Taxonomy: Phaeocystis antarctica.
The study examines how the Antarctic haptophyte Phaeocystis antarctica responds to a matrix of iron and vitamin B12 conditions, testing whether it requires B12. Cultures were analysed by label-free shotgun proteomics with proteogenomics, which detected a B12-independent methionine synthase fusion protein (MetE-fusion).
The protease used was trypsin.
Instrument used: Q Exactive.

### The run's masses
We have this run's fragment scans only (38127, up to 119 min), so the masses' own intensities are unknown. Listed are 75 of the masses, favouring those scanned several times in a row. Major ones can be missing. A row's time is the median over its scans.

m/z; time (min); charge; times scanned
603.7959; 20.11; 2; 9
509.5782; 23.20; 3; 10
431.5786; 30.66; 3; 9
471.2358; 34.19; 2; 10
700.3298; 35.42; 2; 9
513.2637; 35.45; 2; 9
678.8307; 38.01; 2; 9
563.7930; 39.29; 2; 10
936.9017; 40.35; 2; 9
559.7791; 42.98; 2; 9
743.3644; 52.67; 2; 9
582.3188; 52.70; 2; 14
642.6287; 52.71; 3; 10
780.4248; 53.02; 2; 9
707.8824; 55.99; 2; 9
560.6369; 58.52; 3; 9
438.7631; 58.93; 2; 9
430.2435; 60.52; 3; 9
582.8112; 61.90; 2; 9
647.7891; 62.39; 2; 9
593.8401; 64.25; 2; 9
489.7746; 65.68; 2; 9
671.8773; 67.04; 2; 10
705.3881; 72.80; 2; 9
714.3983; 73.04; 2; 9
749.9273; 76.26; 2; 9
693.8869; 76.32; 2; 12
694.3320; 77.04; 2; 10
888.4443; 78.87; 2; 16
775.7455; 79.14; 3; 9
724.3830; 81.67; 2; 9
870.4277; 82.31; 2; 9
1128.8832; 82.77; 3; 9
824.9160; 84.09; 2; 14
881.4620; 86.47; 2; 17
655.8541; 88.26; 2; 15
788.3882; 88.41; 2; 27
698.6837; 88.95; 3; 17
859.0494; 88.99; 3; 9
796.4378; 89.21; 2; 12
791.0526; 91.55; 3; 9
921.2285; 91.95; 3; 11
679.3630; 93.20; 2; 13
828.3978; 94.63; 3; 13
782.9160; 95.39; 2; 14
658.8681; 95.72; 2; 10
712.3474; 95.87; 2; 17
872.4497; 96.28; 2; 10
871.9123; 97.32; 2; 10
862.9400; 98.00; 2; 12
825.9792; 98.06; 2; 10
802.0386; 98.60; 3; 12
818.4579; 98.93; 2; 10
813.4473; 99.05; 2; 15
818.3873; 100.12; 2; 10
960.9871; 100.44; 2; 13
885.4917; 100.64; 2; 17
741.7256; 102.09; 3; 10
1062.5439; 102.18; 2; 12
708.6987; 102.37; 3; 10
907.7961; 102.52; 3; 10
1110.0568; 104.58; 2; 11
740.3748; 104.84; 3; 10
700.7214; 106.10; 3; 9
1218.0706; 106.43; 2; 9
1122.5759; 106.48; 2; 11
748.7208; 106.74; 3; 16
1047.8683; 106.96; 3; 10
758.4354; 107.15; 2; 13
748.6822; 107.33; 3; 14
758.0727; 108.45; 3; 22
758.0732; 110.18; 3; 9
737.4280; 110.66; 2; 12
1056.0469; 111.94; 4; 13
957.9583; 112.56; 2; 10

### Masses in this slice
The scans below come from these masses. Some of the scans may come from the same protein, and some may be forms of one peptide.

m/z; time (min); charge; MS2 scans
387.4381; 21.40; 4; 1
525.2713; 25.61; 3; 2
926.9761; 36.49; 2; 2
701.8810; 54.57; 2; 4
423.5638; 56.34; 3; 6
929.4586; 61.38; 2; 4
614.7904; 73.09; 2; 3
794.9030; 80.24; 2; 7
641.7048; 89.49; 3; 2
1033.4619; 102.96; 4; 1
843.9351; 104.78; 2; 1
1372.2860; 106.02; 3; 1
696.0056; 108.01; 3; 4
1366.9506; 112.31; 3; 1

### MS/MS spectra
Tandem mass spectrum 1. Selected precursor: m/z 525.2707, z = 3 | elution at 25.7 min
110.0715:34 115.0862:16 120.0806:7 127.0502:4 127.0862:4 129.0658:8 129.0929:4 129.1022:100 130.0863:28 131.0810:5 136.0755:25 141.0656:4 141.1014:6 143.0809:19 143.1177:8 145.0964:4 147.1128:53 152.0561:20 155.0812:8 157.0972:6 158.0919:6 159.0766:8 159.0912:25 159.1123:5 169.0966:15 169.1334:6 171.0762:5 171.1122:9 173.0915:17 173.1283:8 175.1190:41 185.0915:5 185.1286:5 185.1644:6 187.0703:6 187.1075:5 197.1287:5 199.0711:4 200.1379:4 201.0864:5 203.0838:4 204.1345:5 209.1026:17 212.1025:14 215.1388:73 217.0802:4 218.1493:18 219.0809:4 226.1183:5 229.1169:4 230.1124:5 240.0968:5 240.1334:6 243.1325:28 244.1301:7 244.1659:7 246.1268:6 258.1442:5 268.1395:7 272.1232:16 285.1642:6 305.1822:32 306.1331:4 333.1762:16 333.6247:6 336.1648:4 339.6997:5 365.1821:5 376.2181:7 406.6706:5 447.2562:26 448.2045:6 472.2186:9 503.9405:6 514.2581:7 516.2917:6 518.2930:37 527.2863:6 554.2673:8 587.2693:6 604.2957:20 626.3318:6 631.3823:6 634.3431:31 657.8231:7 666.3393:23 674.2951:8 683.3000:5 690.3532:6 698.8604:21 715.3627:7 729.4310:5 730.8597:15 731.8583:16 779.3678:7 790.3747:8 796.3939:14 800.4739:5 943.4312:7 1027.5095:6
Assignments:
y(1): 147.1128
y(2): 218.1493
y(3): 305.1822
y(4): 376.2181
y(5): 447.2562
y(6): 518.2930
y(7): 631.3823
y(13)²⁺: 666.3393
y(14)²⁺: 730.8597
b(2): 243.1325
b(7): 796.3939
b(8): 943.4312
b(8)²⁺: 472.2186
y(1)-H2O: 129.1022
y(1)-NH3: 130.0863
y(2)-H2O: 200.1379
y(13)-CH4SO²⁺: 634.3431
y(13)-NH3²⁺: 657.8231
y(14)-CH4SO²⁺: 698.8604
b(7)-NH3: 779.3678
a(2): 215.1388
prec-CH4SO³⁺: 503.9405
AAS-H2O internal: 212.1025
AAS internal: 230.1124
ID: LEQRPGDM(ox)LAAASAK
Posterior probability: 99%

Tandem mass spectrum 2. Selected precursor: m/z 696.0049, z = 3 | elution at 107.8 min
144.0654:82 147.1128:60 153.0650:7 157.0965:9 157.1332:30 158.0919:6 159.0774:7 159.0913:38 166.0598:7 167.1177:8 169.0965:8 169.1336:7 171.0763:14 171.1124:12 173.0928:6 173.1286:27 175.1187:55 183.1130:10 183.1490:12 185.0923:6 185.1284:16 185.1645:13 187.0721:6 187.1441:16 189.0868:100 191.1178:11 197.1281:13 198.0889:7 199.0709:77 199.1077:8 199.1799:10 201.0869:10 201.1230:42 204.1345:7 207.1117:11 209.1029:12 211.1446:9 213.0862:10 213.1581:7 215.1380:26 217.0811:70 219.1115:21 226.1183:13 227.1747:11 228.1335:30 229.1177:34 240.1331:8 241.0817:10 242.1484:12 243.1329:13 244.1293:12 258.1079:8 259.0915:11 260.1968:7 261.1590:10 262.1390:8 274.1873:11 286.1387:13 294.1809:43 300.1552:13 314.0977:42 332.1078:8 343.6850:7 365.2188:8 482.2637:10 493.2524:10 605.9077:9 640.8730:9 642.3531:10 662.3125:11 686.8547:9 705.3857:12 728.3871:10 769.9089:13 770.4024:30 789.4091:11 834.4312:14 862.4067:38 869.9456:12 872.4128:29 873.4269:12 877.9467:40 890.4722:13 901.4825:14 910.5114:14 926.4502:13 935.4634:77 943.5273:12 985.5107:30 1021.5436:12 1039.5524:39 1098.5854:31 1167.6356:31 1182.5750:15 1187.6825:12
Assignments:
y(1): 147.1128
y(2): 262.1390
y(7): 910.5114
y(8): 1039.5524
y(9): 1167.6356
y(10)²⁺: 640.8730
y(11)²⁺: 705.3857
y(12)²⁺: 769.9089
y(13)²⁺: 834.4312
y(14)²⁺: 877.9467
y(15)²⁺: 935.4634
b(2): 217.0811
b(3): 332.1078
y(2)-H2O: 244.1293
y(8)-H2O: 1021.5436
y(15)-H2O²⁺: 926.4502
b(2)-H2O: 199.0709
b(3)-H2O: 314.0977
a(2): 189.0868
ID: DTDSEEELKEAFR(me2)VFDK
Posterior probability: 85%
Not ruled out: anything else [15%]

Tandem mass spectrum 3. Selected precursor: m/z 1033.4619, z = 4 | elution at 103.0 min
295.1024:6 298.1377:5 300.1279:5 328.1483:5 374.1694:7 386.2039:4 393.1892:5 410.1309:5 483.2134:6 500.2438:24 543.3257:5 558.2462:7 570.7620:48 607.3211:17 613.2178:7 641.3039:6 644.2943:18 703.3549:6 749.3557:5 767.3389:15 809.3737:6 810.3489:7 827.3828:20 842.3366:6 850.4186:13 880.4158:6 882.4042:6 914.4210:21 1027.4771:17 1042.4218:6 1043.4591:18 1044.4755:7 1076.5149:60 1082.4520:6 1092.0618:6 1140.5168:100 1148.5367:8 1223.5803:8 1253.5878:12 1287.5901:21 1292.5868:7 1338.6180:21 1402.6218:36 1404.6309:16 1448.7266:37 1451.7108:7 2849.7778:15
Assignments:
y(3): 393.1892
y(5): 607.3211
y(6): 767.3389
y(7): 914.4210
y(8): 1043.4591
y(9): 1140.5168
y(9)²⁺: 570.7620
y(10): 1287.5901
y(10)²⁺: 644.2943
y(11): 1402.6218
b(4): 386.2039
b(5): 500.2438
b(8): 827.3828
b(10): 1027.4771
y(5)-CH4SO: 543.3257
y(6)-CH4SO: 703.3549
y(6)-H2O: 749.3557
y(7)-CH4SO: 850.4186
y(9)-CH4SO: 1076.5149
y(10)-CH4SO: 1223.5803
y(11)-CH4SO: 1338.6180
y(23)-NH3²⁺: 1292.5868
b(5)-NH3: 483.2134
b(8)-H2O: 809.3737
b(8)-NH3: 810.3489
b(9)-H2O: 880.4158
GQN internal: 300.1279
PTE internal: 328.1483
FPE internal: 374.1694
ID: SLGQNPTEAELQDM(ox)INEVDADGNGTIDFPEFC(cam)TLM(ox)AR
Posterior probability: 90%

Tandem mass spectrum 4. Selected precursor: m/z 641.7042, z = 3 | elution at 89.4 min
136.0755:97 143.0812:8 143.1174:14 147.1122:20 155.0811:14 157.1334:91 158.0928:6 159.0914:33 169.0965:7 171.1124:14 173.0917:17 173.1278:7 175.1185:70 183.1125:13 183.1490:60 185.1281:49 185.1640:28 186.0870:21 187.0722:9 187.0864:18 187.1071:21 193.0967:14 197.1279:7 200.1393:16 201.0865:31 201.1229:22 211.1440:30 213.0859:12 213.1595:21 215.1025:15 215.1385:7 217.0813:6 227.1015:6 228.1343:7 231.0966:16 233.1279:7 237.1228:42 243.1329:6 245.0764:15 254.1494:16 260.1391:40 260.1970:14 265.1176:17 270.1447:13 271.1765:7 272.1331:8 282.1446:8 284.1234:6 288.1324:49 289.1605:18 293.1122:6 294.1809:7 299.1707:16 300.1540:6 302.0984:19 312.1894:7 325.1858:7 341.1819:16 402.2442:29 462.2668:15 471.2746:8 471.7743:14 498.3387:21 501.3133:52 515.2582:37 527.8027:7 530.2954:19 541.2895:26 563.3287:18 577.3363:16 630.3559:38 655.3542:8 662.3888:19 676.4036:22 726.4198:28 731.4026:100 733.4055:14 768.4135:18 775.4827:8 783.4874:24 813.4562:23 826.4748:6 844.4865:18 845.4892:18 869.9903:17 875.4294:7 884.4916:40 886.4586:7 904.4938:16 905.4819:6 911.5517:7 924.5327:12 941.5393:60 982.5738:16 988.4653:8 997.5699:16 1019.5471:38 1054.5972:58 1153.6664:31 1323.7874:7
Assignments:
y(1): 175.1185
y(4): 515.2582
y(7): 813.4562
y(8): 884.4916
y(9): 997.5699
y(10): 1054.5972
y(10)²⁺: 527.8027
y(11): 1153.6664
y(11)²⁺: 577.3363
y(13)²⁺: 662.3888
y(15)²⁺: 726.4198
y(17)²⁺: 826.4748
y(18)²⁺: 869.9903
b(2): 185.1281
y(1)-NH3: 158.0928
y(2)-H2O: 272.1331
b(3)-H2O: 254.1494
b(4)-H2O: 341.1819
a(2): 157.1334
GAG internal: 186.0870
LGAG internal: 299.1707
ID: AISSLGAGLVGLAGLKPQDR
Posterior probability: 99%

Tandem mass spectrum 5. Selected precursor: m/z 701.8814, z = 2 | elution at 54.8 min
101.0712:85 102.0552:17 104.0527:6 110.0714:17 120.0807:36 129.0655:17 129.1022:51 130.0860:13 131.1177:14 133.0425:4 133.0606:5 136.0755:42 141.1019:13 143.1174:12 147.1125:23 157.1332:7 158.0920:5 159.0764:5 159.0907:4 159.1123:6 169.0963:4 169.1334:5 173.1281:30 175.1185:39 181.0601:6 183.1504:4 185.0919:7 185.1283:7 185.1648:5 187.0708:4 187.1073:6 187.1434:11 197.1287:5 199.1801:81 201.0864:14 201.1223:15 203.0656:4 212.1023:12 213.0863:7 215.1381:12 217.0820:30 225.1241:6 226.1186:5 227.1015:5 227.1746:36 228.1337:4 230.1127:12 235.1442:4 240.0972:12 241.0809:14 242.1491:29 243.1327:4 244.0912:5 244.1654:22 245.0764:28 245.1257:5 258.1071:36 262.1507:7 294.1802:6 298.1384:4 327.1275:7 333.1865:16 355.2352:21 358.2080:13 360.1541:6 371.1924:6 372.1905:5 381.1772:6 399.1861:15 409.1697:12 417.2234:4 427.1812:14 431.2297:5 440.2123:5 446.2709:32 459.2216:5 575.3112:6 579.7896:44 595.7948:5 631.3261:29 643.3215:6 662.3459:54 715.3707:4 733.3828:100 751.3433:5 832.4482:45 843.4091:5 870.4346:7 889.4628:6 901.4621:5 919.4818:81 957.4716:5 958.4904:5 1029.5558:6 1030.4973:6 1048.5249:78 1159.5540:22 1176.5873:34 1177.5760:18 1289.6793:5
Assignments: -
ID: not identified

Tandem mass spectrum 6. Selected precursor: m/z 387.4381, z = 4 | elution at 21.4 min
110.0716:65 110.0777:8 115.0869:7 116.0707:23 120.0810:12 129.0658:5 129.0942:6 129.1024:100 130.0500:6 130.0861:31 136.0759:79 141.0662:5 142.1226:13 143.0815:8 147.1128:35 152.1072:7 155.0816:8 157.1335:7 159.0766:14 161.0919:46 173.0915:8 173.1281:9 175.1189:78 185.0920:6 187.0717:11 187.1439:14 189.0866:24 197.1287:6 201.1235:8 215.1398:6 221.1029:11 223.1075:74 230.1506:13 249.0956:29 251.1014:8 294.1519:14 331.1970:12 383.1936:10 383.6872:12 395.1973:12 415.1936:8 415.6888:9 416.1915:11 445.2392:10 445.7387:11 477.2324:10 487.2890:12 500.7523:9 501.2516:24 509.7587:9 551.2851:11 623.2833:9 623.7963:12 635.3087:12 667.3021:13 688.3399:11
Assignments:
y(1): 147.1128
y(2): 294.1519
y(3): 395.1973
y(5): 551.2851
y(6): 688.3399
y(8)²⁺: 477.2324
y(10)²⁺: 623.2833
b(2): 215.1398
y(1)-H2O: 129.1024
y(1)-NH3: 130.0861
y(2)-CH4SO: 230.1506
y(3)-CH4SO: 331.1970
y(5)-CH4SO: 487.2890
b(2)-H2O: 197.1287
a(2): 187.1439
immonium H: 110.0716
immonium Y: 136.0759
ID: LTSYEHQHGVTM(ox)K
Posterior probability: 99%

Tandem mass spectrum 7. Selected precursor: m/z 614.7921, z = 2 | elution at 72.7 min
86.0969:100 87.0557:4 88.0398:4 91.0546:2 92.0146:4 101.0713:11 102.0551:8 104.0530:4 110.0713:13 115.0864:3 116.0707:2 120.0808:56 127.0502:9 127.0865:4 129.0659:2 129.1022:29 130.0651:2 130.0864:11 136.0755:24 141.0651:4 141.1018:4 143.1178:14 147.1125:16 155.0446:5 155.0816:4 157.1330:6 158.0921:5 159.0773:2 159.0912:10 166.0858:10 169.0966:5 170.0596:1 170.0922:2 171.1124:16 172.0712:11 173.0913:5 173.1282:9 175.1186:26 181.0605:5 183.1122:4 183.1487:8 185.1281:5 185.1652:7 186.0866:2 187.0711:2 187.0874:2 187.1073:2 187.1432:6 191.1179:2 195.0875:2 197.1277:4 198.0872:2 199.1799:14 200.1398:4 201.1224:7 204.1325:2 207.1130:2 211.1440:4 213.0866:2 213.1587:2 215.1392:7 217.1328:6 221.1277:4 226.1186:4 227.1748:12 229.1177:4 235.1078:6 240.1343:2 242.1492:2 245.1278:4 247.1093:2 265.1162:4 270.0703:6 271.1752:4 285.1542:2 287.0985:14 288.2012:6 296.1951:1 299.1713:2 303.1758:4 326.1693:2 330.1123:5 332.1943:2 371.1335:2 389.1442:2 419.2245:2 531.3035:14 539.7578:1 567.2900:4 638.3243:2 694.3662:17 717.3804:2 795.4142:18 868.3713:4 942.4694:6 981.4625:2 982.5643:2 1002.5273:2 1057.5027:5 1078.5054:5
Assignments:
y(1): 175.1186
y(2): 288.2012
y(4): 531.3035
y(5): 694.3662
y(6): 795.4142
y(8): 1057.5027
b(2): 172.0712
b(3): 287.0985
y(1)-NH3: 158.0921
y(2)-NH3: 271.1752
b(2)-NH3: 155.0446
b(3)-NH3: 270.0703
TY-H2O internal: 247.1093
TY internal: 265.1162
immonium L/I: 86.0969
immonium N: 87.0557
immonium D: 88.0398
immonium F: 120.0808
immonium Y: 136.0755
immonium W: 159.0912
ID: GNDFTYGWIR
Posterior probability: 99%

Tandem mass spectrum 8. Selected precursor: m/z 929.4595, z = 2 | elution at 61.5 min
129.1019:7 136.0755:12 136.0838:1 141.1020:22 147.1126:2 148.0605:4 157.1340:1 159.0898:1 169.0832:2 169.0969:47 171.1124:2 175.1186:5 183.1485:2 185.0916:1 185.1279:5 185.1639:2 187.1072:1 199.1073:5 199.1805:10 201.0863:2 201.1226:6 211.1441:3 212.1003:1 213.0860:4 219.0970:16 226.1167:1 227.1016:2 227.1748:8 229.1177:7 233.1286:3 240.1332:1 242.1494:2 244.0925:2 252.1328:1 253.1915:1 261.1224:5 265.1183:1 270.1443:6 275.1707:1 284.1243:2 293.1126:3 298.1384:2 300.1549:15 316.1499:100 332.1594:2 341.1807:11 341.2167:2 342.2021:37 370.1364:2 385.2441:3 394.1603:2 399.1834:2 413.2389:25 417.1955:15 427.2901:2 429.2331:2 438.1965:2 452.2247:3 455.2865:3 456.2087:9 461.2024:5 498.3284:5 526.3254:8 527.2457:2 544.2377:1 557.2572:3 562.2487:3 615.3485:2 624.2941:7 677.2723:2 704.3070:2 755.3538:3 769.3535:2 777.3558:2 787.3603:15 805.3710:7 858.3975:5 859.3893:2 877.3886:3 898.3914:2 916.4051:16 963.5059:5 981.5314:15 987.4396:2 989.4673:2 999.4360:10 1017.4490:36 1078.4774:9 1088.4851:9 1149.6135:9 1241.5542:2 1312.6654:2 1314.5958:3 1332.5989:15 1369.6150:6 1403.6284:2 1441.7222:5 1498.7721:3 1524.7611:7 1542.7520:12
Assignments:
y(1): 148.0605
y(2): 219.0970
y(3): 316.1499
y(4): 417.1955
y(8): 877.3886
y(12): 1332.5989
y(13): 1403.6284
b(2): 227.1748
b(3): 342.2021
b(4): 455.2865
b(5): 526.3254
b(9): 981.5314
b(11): 1149.6135
b(12): 1312.6654
b(13): 1441.7222
b(14): 1542.7520
y(2)-H2O: 201.0863
y(3)-H2O: 298.1384
y(4)-H2O: 399.1834
y(8)-H2O: 859.3893
y(12)-H2O: 1314.5958
b(9)-H2O: 963.5059
b(14)-H2O: 1524.7611
a(2): 199.1805
a(4): 427.2901
a(5): 498.3284
AP-CO internal: 141.1020
LA-CO internal: 157.1340
AP internal: 169.0969
TP-CO internal: 171.1124
PD-CO internal: 185.0916
LA internal: 185.1279
TP internal: 199.1073
LD-CO internal: 201.1226
PD internal: 213.0860
LD internal: 229.1177
TPA-H2O internal: 252.1328
YE-CO internal: 265.1183
TPA internal: 270.1443
APD internal: 284.1243
YE internal: 293.1126
DLA internal: 300.1549
PAY internal: 332.1594
PDK internal: 341.1807
YET internal: 394.1603
LDLA internal: 413.2389
PDKD internal: 456.2087
PAYE internal: 461.2024
PAYET internal: 562.2487
PDKDPA internal: 624.2941
immonium Y: 136.0755
ID: ILDLAPDKDPAYETPAE
Posterior probability: 99%

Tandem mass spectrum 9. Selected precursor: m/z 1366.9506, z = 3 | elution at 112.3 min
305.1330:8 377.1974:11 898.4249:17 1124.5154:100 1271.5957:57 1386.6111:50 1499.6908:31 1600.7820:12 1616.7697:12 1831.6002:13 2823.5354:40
Assignments:
y(3): 377.1974
y(9): 1124.5154
y(10): 1271.5957
y(11): 1386.6111
y(12): 1499.6908
b(9): 898.4249
ID: SLGQNPTEAELQDMINEVDADGNGTIDFPEFC(cam)TLMAR
Posterior probability: 60%
Not ruled out: anything else [40%]

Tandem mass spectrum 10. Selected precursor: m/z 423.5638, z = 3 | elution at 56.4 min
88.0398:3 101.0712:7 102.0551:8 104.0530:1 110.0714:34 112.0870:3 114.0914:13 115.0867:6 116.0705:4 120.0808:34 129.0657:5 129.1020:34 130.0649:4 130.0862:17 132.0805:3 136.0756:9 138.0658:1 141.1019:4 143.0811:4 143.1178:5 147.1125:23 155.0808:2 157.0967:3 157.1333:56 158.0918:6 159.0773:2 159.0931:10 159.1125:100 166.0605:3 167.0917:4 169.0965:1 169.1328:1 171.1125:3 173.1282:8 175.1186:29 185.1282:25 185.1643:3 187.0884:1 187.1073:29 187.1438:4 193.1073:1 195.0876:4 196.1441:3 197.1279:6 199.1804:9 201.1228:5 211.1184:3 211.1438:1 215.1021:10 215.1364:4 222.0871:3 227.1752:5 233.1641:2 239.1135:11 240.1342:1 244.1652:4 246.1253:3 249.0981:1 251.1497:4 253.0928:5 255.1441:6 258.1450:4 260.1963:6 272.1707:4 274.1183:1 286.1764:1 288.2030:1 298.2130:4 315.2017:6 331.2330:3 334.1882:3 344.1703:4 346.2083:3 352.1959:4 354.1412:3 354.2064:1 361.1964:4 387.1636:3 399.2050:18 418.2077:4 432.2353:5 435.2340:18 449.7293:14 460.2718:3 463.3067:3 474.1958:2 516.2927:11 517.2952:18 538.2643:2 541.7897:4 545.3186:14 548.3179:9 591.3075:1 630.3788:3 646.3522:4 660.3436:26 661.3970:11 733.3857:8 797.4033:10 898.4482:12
Assignments: -
ID: no peptide assigned

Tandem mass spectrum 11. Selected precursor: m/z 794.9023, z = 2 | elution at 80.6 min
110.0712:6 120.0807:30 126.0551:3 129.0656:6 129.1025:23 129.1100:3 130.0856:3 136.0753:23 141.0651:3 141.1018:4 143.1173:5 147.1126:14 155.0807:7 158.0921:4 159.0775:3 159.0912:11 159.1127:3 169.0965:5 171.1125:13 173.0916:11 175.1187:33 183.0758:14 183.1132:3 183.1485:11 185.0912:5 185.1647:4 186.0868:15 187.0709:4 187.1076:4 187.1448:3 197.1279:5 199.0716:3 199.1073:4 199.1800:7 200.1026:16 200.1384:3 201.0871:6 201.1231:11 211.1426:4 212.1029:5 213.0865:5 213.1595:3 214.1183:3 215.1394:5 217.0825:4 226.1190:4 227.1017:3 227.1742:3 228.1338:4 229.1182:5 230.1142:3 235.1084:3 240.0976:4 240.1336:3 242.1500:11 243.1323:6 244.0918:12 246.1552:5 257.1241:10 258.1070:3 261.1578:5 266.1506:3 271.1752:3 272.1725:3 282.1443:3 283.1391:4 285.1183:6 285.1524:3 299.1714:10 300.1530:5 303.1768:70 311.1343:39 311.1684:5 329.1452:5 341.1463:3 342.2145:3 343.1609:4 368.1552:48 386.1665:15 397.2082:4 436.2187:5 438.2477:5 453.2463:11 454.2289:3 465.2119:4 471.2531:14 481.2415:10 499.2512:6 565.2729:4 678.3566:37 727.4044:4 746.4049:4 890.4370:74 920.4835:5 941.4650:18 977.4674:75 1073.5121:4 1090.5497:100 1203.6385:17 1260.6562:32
Assignments: -
ID: none found

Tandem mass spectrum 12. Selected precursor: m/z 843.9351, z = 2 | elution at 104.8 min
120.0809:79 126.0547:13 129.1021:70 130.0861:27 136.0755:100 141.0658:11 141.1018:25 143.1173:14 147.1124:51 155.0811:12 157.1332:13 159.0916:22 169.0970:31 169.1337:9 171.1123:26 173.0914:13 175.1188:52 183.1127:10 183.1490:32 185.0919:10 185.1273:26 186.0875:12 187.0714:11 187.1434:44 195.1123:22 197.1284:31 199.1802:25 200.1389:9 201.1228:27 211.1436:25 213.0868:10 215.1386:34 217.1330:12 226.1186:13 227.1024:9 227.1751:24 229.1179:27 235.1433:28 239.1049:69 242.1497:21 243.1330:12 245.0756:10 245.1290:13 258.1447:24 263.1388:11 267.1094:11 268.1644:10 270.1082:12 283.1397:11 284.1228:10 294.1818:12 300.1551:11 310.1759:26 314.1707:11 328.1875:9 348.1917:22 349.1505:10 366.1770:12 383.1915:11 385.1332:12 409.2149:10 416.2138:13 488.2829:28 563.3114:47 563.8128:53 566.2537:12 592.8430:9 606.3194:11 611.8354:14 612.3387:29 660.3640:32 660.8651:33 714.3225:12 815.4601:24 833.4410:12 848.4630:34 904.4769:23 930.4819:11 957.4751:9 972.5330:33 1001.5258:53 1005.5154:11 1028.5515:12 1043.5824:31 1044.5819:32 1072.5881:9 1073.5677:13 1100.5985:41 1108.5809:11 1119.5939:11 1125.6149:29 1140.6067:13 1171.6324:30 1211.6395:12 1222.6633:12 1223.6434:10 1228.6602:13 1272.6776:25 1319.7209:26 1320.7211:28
Assignments:
y(1): 175.1188
y(4): 488.2829
y(7): 815.4601
y(8): 930.4819
y(9): 1001.5258
y(10): 1100.5985
y(11): 1171.6324
y(12): 1272.6776
b(2): 229.1179
a(2): 201.1228
ID: IDDATAVADLVDEAIR
Posterior probability: 90%

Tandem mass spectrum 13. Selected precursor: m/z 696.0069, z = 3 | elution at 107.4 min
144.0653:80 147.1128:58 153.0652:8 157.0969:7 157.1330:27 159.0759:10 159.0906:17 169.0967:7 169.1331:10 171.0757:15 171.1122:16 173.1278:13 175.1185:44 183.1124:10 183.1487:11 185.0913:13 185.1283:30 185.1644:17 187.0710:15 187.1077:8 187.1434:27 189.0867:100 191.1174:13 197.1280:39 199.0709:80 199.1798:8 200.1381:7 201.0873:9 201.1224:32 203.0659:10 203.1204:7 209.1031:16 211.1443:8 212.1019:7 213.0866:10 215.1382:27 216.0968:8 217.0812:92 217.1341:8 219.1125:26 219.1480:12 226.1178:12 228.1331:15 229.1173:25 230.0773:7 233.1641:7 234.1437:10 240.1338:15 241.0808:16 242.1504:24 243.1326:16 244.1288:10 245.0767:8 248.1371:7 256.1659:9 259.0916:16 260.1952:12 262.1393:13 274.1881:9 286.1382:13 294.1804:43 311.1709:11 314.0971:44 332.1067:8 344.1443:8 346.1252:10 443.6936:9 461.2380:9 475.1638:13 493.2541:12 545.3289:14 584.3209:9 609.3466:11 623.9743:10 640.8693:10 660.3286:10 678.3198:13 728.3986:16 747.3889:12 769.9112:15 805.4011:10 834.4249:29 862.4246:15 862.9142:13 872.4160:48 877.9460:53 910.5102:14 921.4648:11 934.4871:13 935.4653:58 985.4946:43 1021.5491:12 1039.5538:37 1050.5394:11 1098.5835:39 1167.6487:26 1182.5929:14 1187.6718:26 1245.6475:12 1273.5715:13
The same precursor as scan 2 and at about the same time. The peaks in common include scan 2's y(7), y(8), y(9), y(10)²⁺, y(12)²⁺, y(13)²⁺, y(14)²⁺ and y(15)²⁺.
Assignments:
y(1): 147.1128
y(2): 262.1393
y(7): 910.5102
y(8): 1039.5538
y(9): 1167.6487
y(9)²⁺: 584.3209
y(10)²⁺: 640.8693
y(12)²⁺: 769.9112
y(13)²⁺: 834.4249
y(14)²⁺: 877.9460
y(15)²⁺: 935.4653
y(15)³⁺: 623.9743
b(2): 217.0812
b(3): 332.1067
y(2)-H2O: 244.1288
y(8)-H2O: 1021.5491
b(2)-H2O: 199.0709
b(3)-H2O: 314.0971
a(2): 189.0867
SEE internal: 346.1252
SEEE internal: 475.1638
ID: DTDSEEELKEAFR(me2)VFDK
Posterior probability: 85%
Not ruled out: anything else [15%]

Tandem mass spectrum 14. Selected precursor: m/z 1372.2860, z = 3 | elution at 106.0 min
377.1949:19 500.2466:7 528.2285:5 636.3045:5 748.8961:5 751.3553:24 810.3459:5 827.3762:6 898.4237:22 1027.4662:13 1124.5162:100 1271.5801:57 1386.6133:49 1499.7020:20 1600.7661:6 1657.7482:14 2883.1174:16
Relative to scan 3, this peptide measures about 15.98 Da lighter. Shared peaks include that scan's b(5), b(8) and b(10). Moved by the same mass, divided by the ion's charge: that scan's y(6) to 751.3553, y(9) to 1124.5162, y(10) to 1271.5801, y(10)²⁺ to 636.3045, y(11) to 1386.6133.
Assignments:
y(3): 377.1949
y(6): 751.3553
y(9): 1124.5162
y(10): 1271.5801
y(10)²⁺: 636.3045
y(11): 1386.6133
y(12): 1499.7020
y(13): 1600.7661
y(14): 1657.7482
b(5): 500.2466
b(8): 827.3762
b(9): 898.4237
b(10): 1027.4662
PTEAE internal: 528.2285
ID: SLGQNPTEAELQDM(ox)INEVDADGNGTIDFPEFC(cam)TLMAR
Posterior probability: 90%

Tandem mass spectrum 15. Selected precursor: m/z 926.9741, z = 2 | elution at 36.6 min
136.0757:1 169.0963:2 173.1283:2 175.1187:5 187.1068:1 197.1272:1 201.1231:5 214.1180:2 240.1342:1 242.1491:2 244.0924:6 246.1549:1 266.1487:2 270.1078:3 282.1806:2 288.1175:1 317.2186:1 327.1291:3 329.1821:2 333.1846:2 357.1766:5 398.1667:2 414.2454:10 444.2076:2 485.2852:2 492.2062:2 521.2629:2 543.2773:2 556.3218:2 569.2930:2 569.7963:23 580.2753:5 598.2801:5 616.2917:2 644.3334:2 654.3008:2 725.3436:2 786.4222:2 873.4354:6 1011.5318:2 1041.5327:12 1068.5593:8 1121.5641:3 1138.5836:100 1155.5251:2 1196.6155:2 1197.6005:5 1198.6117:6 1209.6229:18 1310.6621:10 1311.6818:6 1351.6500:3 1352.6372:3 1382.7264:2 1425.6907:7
Assignments:
y(1): 175.1187
y(2): 246.1549
y(4): 414.2454
y(5): 485.2852
y(6): 556.3218
y(8): 786.4222
y(9): 873.4354
y(11): 1041.5327
y(11)²⁺: 521.2629
y(12): 1138.5836
y(12)²⁺: 569.7963
y(13): 1209.6229
y(14): 1310.6621
y(15): 1425.6907
b(2): 187.1068
b(5): 543.2773
b(6): 644.3334
y(12)-NH3: 1121.5641
b(2)-H2O: 169.0963
b(3)-H2O: 282.1806
b(14)-NH3: 1351.6500
SL-CO internal: 173.1283
SL internal: 201.1231
AAP internal: 240.1342
LQ internal: 242.1491
QD internal: 244.0924
APP internal: 266.1487
DTA-H2O internal: 270.1078
DTA internal: 288.1175
SLQ internal: 329.1821
LQD internal: 357.1766
SLQD internal: 444.2076
ID: VSLQDTAPPASTEAAPAAR
Posterior probability: 99%

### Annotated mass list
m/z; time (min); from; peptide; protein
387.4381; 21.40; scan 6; LTSYEHQHGVTM(ox)K; Proteasome subunit beta (A0A7S0NAI0)
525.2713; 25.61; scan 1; LEQRPGDM(ox)LAAASAK; S1 motif domain-containing protein (A0A7S0DUL3)
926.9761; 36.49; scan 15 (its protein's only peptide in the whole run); VSLQDTAPPASTEAAPAAR; Uncharacterized protein (A0A7S0E4B7) (rests on one peptide)
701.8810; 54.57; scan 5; unknown; -
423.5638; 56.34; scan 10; unknown; -
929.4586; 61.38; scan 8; ILDLAPDKDPAYETPAE; Tr-type G domain-containing protein (A0A7S0DXT8)
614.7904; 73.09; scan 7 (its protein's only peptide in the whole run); GNDFTYGWIR; Uncharacterized protein (A0A7S0HHL0) (rests on one peptide)
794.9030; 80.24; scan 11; unknown; -
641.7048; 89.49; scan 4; AISSLGAGLVGLAGLKPQDR; AMP-dependent synthetase/ligase domain-containing protein (A0A7S0HFZ1)
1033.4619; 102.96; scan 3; SLGQNPTEAELQDM(ox)INEVDADGNGTIDFPEFC(cam)TLM(ox)AR; Calmodulin (A0A7S0HL05)
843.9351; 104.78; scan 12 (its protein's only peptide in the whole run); IDDATAVADLVDEAIR; Protein OSCP1 (A0A6T7QR79) (rests on one peptide)
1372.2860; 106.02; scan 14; SLGQNPTEAELQDM(ox)INEVDADGNGTIDFPEFC(cam)TLMAR; Calmodulin (A0A7S0HL05)
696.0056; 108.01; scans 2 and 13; DTDSEEELKEAFR(me2)VFDK; Calmodulin (A0A7S0HL05)
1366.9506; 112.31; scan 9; SLGQNPTEAELQDMINEVDADGNGTIDFPEFC(cam)TLMAR (uncertain); Calmodulin (A0A7S0HL05), if the peptide is right

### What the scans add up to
- Scans 2, 3, 13 and 14: 2 peptides of Calmodulin (PANT1444_LOCUS8027, A0A7S0HL05). These scans cover residues 40-76 and 80-96 of its 150 residues. Scan 9 may belong here too.